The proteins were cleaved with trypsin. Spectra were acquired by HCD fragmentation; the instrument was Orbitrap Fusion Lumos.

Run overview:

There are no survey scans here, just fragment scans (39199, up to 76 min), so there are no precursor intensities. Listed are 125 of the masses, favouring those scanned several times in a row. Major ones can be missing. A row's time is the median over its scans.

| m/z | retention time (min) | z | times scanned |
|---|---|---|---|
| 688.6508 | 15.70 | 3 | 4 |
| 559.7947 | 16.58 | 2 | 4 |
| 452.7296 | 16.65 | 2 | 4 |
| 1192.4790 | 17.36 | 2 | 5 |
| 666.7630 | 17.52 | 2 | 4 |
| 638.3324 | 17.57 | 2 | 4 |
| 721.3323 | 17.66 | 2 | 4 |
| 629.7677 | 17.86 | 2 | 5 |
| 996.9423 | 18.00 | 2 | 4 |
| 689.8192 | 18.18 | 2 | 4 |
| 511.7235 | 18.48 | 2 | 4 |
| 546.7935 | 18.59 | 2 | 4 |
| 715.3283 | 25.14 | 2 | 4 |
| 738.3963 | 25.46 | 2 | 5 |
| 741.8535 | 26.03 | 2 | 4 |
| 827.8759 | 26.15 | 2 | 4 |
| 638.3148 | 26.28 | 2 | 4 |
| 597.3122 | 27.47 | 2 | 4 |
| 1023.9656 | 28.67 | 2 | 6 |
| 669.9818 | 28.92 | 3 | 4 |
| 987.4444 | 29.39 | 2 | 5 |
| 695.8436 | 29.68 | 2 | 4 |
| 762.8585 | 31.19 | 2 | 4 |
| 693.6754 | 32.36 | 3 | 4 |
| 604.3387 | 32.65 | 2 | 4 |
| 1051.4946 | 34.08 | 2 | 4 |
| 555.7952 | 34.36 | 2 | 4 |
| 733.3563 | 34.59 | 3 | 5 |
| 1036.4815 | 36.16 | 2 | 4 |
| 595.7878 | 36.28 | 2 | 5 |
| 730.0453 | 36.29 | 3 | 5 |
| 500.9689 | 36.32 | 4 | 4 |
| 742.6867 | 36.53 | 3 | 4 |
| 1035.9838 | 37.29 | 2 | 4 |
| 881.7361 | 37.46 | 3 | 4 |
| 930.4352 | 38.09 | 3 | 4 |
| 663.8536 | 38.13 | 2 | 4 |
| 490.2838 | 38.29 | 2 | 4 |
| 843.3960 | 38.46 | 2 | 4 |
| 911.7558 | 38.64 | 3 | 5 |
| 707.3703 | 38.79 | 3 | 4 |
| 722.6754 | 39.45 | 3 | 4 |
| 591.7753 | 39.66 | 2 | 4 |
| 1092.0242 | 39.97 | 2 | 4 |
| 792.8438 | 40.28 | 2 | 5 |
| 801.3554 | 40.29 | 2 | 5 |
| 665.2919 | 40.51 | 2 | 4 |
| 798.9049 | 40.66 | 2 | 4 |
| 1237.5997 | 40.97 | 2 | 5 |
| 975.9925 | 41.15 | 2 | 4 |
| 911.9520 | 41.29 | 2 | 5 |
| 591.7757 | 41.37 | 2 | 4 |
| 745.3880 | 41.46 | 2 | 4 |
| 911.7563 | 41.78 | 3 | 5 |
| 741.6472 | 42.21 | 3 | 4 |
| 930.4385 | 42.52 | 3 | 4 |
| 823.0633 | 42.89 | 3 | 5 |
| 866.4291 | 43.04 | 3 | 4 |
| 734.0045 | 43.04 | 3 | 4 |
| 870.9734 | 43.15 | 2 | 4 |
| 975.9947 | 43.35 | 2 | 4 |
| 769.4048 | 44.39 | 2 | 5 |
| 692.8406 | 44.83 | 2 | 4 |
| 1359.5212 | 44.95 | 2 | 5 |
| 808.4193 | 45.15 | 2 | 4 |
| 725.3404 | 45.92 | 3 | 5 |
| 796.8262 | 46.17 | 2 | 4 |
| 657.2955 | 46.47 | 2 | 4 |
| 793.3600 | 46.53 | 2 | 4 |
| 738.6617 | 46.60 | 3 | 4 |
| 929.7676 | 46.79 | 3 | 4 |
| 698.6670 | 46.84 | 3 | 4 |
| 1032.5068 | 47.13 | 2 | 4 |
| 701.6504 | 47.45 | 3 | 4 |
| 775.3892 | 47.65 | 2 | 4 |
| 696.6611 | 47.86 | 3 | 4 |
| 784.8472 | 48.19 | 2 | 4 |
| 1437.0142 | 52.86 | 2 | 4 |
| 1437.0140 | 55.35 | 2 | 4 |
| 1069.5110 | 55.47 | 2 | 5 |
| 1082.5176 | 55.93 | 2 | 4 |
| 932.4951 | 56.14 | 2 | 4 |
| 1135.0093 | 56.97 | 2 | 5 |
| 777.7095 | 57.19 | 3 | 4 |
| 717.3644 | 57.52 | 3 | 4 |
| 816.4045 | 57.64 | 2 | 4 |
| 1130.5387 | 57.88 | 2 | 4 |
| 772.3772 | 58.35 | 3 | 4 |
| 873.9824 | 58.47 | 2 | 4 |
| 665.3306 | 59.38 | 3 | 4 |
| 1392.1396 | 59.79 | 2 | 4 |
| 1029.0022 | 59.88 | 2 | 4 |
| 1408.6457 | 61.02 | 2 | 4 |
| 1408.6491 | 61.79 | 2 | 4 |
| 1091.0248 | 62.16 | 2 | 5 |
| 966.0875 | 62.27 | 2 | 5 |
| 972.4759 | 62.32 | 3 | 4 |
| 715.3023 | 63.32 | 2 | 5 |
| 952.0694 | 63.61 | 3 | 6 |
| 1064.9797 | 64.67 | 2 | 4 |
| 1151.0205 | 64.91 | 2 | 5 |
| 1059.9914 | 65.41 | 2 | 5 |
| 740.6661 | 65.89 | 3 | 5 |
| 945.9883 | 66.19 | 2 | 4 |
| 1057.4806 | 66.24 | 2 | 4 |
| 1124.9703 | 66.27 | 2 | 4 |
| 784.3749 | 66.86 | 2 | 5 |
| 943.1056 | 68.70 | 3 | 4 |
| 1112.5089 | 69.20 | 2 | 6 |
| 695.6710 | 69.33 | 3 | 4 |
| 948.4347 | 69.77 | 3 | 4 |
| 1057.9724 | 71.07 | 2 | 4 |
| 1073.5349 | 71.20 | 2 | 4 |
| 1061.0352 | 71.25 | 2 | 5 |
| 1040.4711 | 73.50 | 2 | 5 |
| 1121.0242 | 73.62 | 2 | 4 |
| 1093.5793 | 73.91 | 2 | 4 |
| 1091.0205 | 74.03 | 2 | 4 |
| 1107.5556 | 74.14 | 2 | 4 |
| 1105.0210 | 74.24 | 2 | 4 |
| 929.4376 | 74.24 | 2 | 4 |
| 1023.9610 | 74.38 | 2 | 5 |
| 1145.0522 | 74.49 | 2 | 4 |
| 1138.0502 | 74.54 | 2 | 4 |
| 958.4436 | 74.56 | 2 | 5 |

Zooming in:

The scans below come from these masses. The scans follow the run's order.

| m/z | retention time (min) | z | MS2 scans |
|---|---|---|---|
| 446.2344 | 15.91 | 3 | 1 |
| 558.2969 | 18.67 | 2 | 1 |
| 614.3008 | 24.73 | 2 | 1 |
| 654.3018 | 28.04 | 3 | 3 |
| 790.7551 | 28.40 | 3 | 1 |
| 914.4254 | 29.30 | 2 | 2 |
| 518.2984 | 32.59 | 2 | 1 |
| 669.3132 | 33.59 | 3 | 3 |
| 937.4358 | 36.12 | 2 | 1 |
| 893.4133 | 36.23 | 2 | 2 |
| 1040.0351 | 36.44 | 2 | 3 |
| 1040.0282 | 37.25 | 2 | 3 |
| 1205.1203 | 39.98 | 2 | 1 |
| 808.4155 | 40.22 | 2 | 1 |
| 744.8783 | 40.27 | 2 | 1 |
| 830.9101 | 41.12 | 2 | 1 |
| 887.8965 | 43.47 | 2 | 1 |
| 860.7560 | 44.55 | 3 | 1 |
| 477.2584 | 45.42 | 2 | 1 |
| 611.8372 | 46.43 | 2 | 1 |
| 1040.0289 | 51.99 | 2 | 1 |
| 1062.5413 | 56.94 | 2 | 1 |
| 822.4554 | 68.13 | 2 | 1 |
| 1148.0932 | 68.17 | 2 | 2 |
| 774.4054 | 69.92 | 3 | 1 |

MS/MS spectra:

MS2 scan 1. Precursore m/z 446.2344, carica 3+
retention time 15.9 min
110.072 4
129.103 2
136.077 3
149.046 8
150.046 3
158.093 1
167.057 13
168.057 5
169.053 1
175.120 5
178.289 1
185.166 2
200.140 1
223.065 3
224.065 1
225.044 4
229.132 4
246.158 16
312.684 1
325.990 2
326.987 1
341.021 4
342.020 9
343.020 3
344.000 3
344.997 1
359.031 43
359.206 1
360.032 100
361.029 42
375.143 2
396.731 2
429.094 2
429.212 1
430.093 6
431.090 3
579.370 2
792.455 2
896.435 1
Leading candidate: YFHPPAHLQAR, probable
Assigned peaks: 110.072: imm H, 136.077: imm Y, 158.093: y1-NH3, 175.120: y1, 229.132: y2-NH3, 246.158: y2, 312.684: y5 2+, 396.731: y7 2+, 792.455: y7

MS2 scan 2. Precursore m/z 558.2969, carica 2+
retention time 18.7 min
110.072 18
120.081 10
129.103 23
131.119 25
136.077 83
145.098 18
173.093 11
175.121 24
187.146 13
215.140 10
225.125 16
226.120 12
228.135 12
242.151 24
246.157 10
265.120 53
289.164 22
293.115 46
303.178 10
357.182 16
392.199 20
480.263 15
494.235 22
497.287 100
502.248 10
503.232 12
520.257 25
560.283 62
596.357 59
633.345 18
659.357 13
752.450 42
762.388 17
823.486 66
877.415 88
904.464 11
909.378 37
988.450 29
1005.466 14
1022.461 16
Leading candidate: YEAKKYASR, secure
Assigned peaks: 136.077: imm Y, 175.121: y1, 265.120: a2, 293.115: b2, 752.450: y6, 823.486: y7

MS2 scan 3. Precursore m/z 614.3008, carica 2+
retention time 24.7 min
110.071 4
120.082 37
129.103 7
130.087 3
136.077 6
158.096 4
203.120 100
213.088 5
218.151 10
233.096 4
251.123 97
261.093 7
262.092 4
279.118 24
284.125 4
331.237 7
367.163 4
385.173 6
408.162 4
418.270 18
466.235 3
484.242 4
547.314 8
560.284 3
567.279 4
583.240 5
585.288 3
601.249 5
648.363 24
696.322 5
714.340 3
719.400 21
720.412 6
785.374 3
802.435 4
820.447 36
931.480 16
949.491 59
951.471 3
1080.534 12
Leading candidate: FMQ[+0.9840]LARDM[+15.9949]AK, uncertain
Assigned peaks: 120.082: imm F, 129.103: y1-H2O, 130.087: y1-NH3, 218.151: y2, 233.096: int MQ[+0.9840]-CO, 251.123: a2, 261.093: int MQ[+0.9840], 279.118: b2, 408.162: b3, 466.235: y8-H2O 2+, 802.435: y7-H2O, 820.447: y7, 931.480: y8-H2O, 949.491: y8, 1080.534: y9

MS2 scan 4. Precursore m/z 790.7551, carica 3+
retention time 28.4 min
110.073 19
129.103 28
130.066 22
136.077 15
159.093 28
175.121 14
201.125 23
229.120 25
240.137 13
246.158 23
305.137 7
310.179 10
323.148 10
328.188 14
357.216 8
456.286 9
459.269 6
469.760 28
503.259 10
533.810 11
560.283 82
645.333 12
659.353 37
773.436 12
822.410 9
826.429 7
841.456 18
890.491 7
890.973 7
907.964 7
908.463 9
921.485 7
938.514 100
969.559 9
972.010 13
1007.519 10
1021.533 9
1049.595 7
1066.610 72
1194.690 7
Leading candidate: KEVVVYLDDNQKPPVGEGLNR isolated at M+1, secure
Assigned peaks: 136.077: imm Y, 175.121: y1, 201.125: int EV-CO, 229.120: int EV, 240.137: b2-H2O, 310.179: int EVV-H2O, 328.188: int EVV, 357.216: b3, 456.286: b4, 459.269: y4, 469.760: y9 2+, 533.810: y10 2+, 645.333: y6, 826.429: y15 2+, 841.456: y8, 907.964: y16 2+, 908.463: y16 2+ iso1, 921.485: y9-NH3, 938.514: y9, 1066.610: y10

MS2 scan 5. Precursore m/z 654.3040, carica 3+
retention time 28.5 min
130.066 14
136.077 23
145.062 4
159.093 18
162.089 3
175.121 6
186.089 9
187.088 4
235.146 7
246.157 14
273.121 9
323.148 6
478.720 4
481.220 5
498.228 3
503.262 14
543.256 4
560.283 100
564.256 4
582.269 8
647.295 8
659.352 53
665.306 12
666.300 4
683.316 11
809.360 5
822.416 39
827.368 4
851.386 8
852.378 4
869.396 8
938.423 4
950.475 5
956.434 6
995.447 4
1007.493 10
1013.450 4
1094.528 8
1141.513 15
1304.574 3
Leading candidate: GAPPGN[-17.0265]RSSASGYGSREGDR, outside chance; GYSDSAERSEPERSPHR isolated at M+1, outside chance
Assigned peaks for the leading candidate: 136.077: imm Y, 175.121: y1, 273.121: y2-NH3, 665.306: b15 2+, 827.368: b18-H2O 2+

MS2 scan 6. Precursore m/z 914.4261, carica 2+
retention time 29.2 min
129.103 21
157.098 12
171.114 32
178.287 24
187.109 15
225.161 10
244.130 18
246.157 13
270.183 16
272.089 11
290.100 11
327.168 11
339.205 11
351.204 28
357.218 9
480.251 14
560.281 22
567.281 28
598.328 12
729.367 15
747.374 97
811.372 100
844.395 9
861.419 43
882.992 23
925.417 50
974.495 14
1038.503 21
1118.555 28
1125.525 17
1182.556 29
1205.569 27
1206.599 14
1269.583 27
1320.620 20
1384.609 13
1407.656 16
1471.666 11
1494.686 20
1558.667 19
Leading candidate: IGVSSDSGSINPM[+15.9949]SEGFK, secure
Assigned peaks: 129.103: y1-H2O, 157.098: int GV, 171.114: b2, 187.109: int VS, 244.130: int GVS, 270.183: b3, 272.089: int SSD-H2O, 290.100: int SSD, 339.205: b4-H2O, 351.204: y3, 357.218: b4, 480.251: y4, 567.281: y5, 747.374: y7-CH4SO, 811.372: y7, 861.419: y8-CH4SO, 925.417: y8, 974.495: y9-CH4SO, 1038.503: y9, 1118.555: y11-CH4SO, 1125.525: y10, 1182.556: y11, 1269.583: y12, 1320.620: y13-CH4SO, 1384.609: y13, 1407.656: y14-CH4SO, 1471.666: y14, 1494.686: y15-CH4SO, 1558.667: y15

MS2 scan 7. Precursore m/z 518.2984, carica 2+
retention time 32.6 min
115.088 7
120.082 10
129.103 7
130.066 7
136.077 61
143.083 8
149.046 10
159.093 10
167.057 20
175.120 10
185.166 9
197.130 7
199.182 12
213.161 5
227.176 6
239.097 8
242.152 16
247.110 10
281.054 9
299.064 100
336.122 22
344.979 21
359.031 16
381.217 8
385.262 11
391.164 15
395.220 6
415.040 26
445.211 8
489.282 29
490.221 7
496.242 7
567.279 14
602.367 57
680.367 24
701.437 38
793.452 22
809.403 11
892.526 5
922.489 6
Leading candidate: LQIWYRR isolated at M+1, outside chance
Assigned peaks: 136.077: imm Y, 159.093: imm W, 175.120: y1, 242.152: b2, 680.367: y4, 793.452: y5

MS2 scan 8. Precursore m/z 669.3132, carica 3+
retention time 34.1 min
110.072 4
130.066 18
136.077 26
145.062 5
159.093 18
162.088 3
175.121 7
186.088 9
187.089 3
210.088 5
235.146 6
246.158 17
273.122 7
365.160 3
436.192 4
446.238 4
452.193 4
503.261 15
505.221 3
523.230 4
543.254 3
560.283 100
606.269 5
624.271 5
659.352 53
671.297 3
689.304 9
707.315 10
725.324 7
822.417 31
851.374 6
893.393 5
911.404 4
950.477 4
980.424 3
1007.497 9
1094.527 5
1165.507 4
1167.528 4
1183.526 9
Leading candidate: QQEHQPYSVNVAESM[+15.9949]SR, uncertain
Assigned peaks: 110.072: imm H, 136.077: imm Y, 175.121: y1, 505.221: b4-H2O, 523.230: b4, 606.269: b10 2+, 893.393: b7-H2O, 911.404: b7, 980.424: b8-H2O

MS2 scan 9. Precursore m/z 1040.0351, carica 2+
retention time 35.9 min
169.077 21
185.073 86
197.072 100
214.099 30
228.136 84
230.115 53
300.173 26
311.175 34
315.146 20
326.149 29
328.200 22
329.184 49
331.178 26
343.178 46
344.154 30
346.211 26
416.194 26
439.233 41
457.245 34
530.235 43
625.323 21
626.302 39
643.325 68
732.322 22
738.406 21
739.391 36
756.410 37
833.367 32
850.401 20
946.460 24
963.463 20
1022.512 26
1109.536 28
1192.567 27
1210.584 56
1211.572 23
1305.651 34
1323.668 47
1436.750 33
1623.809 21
Leading candidate: not identified

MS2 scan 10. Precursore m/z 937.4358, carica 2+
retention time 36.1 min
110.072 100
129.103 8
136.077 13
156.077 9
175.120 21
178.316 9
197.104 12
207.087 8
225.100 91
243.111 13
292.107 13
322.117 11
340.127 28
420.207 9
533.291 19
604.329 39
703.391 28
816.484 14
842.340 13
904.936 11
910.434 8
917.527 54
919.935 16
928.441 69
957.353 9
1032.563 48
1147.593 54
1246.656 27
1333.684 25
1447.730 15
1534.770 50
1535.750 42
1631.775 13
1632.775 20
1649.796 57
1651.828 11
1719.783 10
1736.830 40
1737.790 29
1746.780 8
Leading candidate: HSN[+0.9840]SNSVDDTIVALNMR, secure
Assigned peaks: 110.072: imm H, 175.120: y1, 197.104: a2, 207.087: b2-H2O, 225.100: b2, 322.117: b3-H2O, 340.127: b3, 420.207: y3, 533.291: y4, 604.329: y5, 703.391: y6, 816.484: y7, 842.340: b8, 917.527: y8, 928.441: p-H2O 2+, 957.353: b9, 1032.563: y9, 1147.593: y10, 1246.656: y11, 1333.684: y12, 1447.730: y13, 1534.770: y14, 1631.775: y15-H2O, 1632.775: y15-NH3, 1649.796: y15, 1719.783: y16-NH3, 1736.830: y16

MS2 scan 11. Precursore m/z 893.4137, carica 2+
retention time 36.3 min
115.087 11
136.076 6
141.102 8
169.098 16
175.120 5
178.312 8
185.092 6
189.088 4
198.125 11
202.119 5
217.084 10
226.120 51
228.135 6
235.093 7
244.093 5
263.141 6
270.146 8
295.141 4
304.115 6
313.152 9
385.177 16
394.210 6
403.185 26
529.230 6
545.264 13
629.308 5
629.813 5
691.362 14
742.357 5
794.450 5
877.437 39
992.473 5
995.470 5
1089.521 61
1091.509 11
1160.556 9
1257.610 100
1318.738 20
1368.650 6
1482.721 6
Leading candidate: SESPQPAPDWGSQRPF, secure
Assigned peaks: 141.102: int PA-CO, 169.098: int PA, 185.092: int SP, 189.088: a2, 198.125: int PQ-CO, 217.084: b2, 226.120: int PQ, 263.141: y2, 295.141: int SPQ-H2O, 304.115: b3, 313.152: int SPQ, 394.210: int PQPA, 529.230: b5, 545.264: y9 2+, 629.308: y11 2+, 629.813: y11 2+ iso1, 691.362: y6, 877.437: y7, 992.473: y8, 1089.521: y9, 1160.556: y10, 1257.610: y11, 1368.650: y12-NH3, 1482.721: y13

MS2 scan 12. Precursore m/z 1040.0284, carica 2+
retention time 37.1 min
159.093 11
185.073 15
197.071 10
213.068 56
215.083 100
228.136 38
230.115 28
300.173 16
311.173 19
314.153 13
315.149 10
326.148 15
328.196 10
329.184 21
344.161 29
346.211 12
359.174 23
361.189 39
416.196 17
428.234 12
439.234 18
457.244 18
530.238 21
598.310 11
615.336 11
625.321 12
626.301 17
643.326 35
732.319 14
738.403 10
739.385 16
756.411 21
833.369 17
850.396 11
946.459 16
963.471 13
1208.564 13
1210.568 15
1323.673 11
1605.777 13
Leading candidate: unassigned

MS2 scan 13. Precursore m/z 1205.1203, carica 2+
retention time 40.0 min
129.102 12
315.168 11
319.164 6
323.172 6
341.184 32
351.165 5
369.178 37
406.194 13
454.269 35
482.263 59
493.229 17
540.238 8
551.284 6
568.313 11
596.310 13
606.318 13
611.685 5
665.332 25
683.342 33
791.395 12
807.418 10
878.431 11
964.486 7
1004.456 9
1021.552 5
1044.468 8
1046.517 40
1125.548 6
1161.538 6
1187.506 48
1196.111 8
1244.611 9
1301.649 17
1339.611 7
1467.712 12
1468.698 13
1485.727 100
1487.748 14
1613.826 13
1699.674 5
Leading candidate: [-17.0265]-QGSLINSLKPSGPTPASGQLSSGDK, secure
Assigned peaks: 129.102: y1-H2O, 315.168: int INS, 319.164: y3, 341.184: a4, 351.165: b4-H2O, 369.178: b4, 406.194: y4, 454.269: a5, 482.263: b5, 493.229: y5, 568.313: a6, 596.310: b6, 606.318: y6, 665.332: b7-H2O, 683.342: b7, 791.395: y8, 807.418: y17 2+, 878.431: y9, 964.486: y20 2+, 1046.517: y11, 1196.111: p-H2O 2+, 1244.611: y13, 1301.649: y14, 1467.712: y16-H2O, 1468.698: y16-NH3, 1485.727: y16, 1613.826: y17

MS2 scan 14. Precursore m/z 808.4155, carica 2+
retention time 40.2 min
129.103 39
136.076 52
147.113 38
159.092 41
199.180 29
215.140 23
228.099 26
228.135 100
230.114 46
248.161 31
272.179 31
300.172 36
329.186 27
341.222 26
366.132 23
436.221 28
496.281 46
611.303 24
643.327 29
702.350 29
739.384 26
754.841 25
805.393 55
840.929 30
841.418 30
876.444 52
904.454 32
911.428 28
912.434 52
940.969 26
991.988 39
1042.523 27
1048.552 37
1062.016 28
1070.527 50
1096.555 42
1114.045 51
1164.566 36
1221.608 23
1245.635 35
Leading candidate: no reliable match

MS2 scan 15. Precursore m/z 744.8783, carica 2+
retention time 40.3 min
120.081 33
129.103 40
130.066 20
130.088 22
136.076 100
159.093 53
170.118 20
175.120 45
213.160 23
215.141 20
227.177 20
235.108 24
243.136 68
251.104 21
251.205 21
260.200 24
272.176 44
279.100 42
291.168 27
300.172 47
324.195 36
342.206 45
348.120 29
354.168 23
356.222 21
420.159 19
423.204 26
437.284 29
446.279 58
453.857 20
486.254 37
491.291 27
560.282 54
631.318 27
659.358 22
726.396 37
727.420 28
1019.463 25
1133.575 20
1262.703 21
Leading candidate: LELLEQMAEQQR isolated at M+1, secure
Assigned peaks: 175.120: y1, 215.141: a2, 243.136: b2, 356.222: b3, 560.282: y4, 631.318: y5, 1019.463: y8

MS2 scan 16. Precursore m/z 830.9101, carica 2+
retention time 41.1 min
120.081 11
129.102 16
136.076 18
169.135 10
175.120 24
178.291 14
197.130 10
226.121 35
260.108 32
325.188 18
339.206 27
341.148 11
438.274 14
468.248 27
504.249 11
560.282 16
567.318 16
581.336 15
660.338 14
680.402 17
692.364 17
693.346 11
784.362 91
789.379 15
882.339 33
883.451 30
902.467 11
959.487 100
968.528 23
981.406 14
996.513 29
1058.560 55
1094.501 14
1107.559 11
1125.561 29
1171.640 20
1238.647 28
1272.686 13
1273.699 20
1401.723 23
Leading candidate: MQETLVGLELENER, secure
Assigned peaks: 175.120: y1, 260.108: b2, 660.338: y5, 692.364: y12-H2O 2+, 789.379: y6, 902.467: y7, 959.487: y8, 1058.560: y9, 1171.640: y10, 1272.686: y11, 1273.699: y11 iso1, 1401.723: y12

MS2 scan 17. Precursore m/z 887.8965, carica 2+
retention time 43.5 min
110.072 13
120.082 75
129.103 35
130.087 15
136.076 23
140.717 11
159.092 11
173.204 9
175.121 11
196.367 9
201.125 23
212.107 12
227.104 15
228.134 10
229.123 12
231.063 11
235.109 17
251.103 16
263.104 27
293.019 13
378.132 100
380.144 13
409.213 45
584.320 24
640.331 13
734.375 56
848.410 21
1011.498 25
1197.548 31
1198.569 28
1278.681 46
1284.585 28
Leading candidate: FDDLSGEYNPEVFDK, secure
Assigned peaks: 120.082: imm F, 129.103: y1-H2O, 130.087: y1-NH3, 136.076: imm Y, 201.125: int LS, 227.104: int PE, 231.063: int DD, 235.109: a2, 263.104: b2, 378.132: b3, 409.213: y3, 734.375: y6, 848.410: y7, 1011.498: y8, 1197.548: y10, 1284.585: y11

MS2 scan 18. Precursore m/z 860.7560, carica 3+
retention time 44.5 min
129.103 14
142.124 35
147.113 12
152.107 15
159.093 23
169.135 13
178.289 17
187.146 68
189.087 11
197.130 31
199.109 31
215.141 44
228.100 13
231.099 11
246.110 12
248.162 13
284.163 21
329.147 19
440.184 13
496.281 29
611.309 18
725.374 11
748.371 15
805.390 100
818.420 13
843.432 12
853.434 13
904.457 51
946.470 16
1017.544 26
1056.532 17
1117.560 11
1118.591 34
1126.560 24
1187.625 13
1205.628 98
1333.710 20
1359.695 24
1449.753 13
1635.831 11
Leading candidate: [+42.0106]-QFEGLADKLSFGLEDEPLETATK, outside chance; RVQHELEEAEERADIAESQVNK, outside chance
Assigned peaks for the leading candidate: 129.103: y1-H2O, 147.113: y1, 248.162: y2, 1205.628: y22 2+

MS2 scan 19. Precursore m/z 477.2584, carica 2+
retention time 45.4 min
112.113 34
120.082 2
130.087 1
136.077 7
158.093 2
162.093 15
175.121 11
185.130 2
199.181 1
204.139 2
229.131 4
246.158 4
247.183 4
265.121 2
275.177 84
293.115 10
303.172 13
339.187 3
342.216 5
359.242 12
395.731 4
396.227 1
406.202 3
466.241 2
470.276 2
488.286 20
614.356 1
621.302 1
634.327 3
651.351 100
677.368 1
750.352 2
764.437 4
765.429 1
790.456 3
Leading candidate: [+42.0106]-FIYEIAR, probable
Assigned peaks: 120.082: imm F, 136.077: imm Y, 158.093: y1-NH3, 162.093: a1, 175.121: y1, 185.130: int IA, 229.131: y2-NH3, 246.158: y2, 265.121: int YE-CO, 275.177: a2, 293.115: int YE, 303.172: b2, 342.216: y3-NH3, 359.242: y3, 406.202: int IYE, 466.241: b3, 470.276: y4-H2O, 488.286: y4, 634.327: y5-NH3, 651.351: y5, 764.437: y6

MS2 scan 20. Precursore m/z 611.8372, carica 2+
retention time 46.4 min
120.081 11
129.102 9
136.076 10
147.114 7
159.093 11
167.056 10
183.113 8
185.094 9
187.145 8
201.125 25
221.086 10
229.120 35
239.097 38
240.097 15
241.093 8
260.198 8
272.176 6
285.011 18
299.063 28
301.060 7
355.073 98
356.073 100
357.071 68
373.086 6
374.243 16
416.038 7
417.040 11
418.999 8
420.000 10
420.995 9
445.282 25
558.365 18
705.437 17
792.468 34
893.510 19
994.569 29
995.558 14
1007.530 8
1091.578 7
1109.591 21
Leading candidate: IDTTSFLANLK, secure
Assigned peaks: 120.081: imm F, 129.102: y1-H2O, 147.114: y1, 201.125: a2, 229.120: b2, 260.198: y2, 374.243: y3, 445.282: y4, 558.365: y5, 705.437: y6, 792.468: y7, 893.510: y8, 994.569: y9, 1091.578: y10-H2O, 1109.591: y10

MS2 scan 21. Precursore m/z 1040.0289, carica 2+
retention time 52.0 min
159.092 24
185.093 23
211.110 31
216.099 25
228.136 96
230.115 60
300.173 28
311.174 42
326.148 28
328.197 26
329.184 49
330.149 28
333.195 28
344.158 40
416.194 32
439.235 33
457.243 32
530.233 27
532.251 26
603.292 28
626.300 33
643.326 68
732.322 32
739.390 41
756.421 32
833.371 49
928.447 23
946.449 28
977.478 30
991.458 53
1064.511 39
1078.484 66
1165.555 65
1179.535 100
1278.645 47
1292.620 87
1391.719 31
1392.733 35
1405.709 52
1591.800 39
Leading candidate: no peptide assigned

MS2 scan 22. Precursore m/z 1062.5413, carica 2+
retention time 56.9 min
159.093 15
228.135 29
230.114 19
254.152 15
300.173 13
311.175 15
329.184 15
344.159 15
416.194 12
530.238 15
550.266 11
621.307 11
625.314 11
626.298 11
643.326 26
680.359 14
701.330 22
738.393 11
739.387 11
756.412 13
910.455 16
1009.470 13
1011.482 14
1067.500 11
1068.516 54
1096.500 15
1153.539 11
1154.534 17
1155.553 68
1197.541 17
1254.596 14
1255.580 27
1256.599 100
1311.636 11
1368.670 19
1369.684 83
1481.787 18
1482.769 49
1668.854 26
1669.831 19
Leading candidate: unidentified

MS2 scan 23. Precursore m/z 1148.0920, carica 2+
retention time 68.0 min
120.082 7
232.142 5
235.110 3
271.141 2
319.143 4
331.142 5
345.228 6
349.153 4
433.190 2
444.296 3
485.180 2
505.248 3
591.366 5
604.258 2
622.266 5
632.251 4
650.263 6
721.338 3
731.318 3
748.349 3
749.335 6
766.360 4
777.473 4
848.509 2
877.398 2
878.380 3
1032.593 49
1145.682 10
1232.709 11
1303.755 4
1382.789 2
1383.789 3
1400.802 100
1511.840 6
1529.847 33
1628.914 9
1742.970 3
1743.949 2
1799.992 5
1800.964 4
Leading candidate: GGFSFGNVEPASLPSASVFVLGR, secure
Assigned peaks: 120.082: imm F, 232.142: y2, 235.110: int FS, 271.141: int GNV, 319.143: int FGN, 331.142: b4-H2O, 345.228: y3, 349.153: b4, 444.296: y4, 591.366: y5, 650.263: b7-NH3, 748.349: b8-H2O, 749.335: b8-NH3, 766.360: b8, 777.473: y7, 848.509: y8, 877.398: b9-H2O, 878.380: b9-NH3, 1032.593: y10, 1145.682: y11, 1232.709: y12, 1303.755: y13, 1382.789: y14-H2O, 1383.789: y14-H2O iso1, 1400.802: y14, 1511.840: y15-H2O, 1529.847: y15, 1628.914: y16, 1742.970: y17, 1799.992: y18

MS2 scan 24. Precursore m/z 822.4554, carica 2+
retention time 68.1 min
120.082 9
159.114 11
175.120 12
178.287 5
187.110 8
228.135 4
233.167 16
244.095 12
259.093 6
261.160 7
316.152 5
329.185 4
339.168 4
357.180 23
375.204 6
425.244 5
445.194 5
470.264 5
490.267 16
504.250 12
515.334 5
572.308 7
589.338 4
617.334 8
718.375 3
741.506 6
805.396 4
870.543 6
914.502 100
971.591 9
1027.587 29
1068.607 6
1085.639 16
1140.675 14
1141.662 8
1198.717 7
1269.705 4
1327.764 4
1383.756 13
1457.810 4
Leading candidate: DISEAALKERIELR isolated at M+1, uncertain
Assigned peaks: 175.120: y1, 316.152: b3, 445.194: b4, 1198.717: y10, 1327.764: y11

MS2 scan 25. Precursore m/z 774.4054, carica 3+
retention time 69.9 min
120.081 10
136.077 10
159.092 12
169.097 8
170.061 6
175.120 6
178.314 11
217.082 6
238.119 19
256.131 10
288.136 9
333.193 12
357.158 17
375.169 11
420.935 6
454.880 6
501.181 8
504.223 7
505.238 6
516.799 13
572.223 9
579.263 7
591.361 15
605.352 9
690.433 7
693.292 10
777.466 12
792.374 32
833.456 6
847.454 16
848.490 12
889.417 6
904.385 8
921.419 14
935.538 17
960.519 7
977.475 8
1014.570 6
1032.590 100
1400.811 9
Compared with scan 23, the neutral mass is about 26.02 Da heavier. The peaks in common include that scan's y5, y7, y10 and y14. Shifted by that mass: scan 23's b4 to 375.169, b8 to 792.374.
Leading candidate: [+26.0157]-GGFSFGNVEPASLPSASVFVLGR, probable
Assigned peaks: 120.081: imm F, 169.097: int PA, 175.120: y1, 238.119: int PAS-H2O, 256.131: int PAS, 288.136: b3, 357.158: b4-H2O, 375.169: b4, 504.223: b5-H2O, 516.799: y10 2+, 579.263: b6, 591.361: y5, 690.433: y6, 777.466: y7, 792.374: b8, 904.385: b9-NH3, 921.419: b9, 935.538: y9, 1014.570: y10-H2O, 1032.590: y10, 1400.811: y14

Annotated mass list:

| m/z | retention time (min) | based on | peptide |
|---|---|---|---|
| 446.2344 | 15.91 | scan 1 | YFHPPAHLQAR |
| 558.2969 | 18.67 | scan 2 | YEAKKYASR |
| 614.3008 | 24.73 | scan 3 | FMQ[+0.9840]LARDM[+15.9949]AK (only a guess) |
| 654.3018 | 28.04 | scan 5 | GAPPGN[-17.0265]RSSASGYGSREGDR (only a guess) |
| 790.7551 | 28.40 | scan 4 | KEVVVYLDDNQKPPVGEGLNR isolated at M+1 |
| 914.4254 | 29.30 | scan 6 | IGVSSDSGSINPM[+15.9949]SEGFK |
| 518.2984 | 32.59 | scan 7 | LQIWYRR isolated at M+1 (only a guess) |
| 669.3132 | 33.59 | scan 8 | QQEHQPYSVNVAESM[+15.9949]SR (only a guess) |
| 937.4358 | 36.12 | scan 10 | HSN[+0.9840]SNSVDDTIVALNMR |
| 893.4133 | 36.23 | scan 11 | SESPQPAPDWGSQRPF |
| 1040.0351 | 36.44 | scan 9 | unknown |
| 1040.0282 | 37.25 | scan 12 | unknown |
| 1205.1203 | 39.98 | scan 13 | [-17.0265]-QGSLINSLKPSGPTPASGQLSSGDK |
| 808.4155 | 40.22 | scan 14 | unknown |
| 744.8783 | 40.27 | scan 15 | LELLEQMAEQQR isolated at M+1 |
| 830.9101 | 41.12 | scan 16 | MQETLVGLELENER |
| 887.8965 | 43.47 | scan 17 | FDDLSGEYNPEVFDK |
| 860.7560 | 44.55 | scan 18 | [+42.0106]-QFEGLADKLSFGLEDEPLETATK (only a guess) |
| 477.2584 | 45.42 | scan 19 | [+42.0106]-FIYEIAR |
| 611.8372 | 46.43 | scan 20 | IDTTSFLANLK |
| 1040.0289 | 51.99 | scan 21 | unknown |
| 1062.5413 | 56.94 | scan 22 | unknown |
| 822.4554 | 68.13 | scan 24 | DISEAALKERIELR isolated at M+1 (uncertain) |
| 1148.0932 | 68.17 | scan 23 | GGFSFGNVEPASLPSASVFVLGR |
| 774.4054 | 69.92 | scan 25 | [+26.0157]-GGFSFGNVEPASLPSASVFVLGR |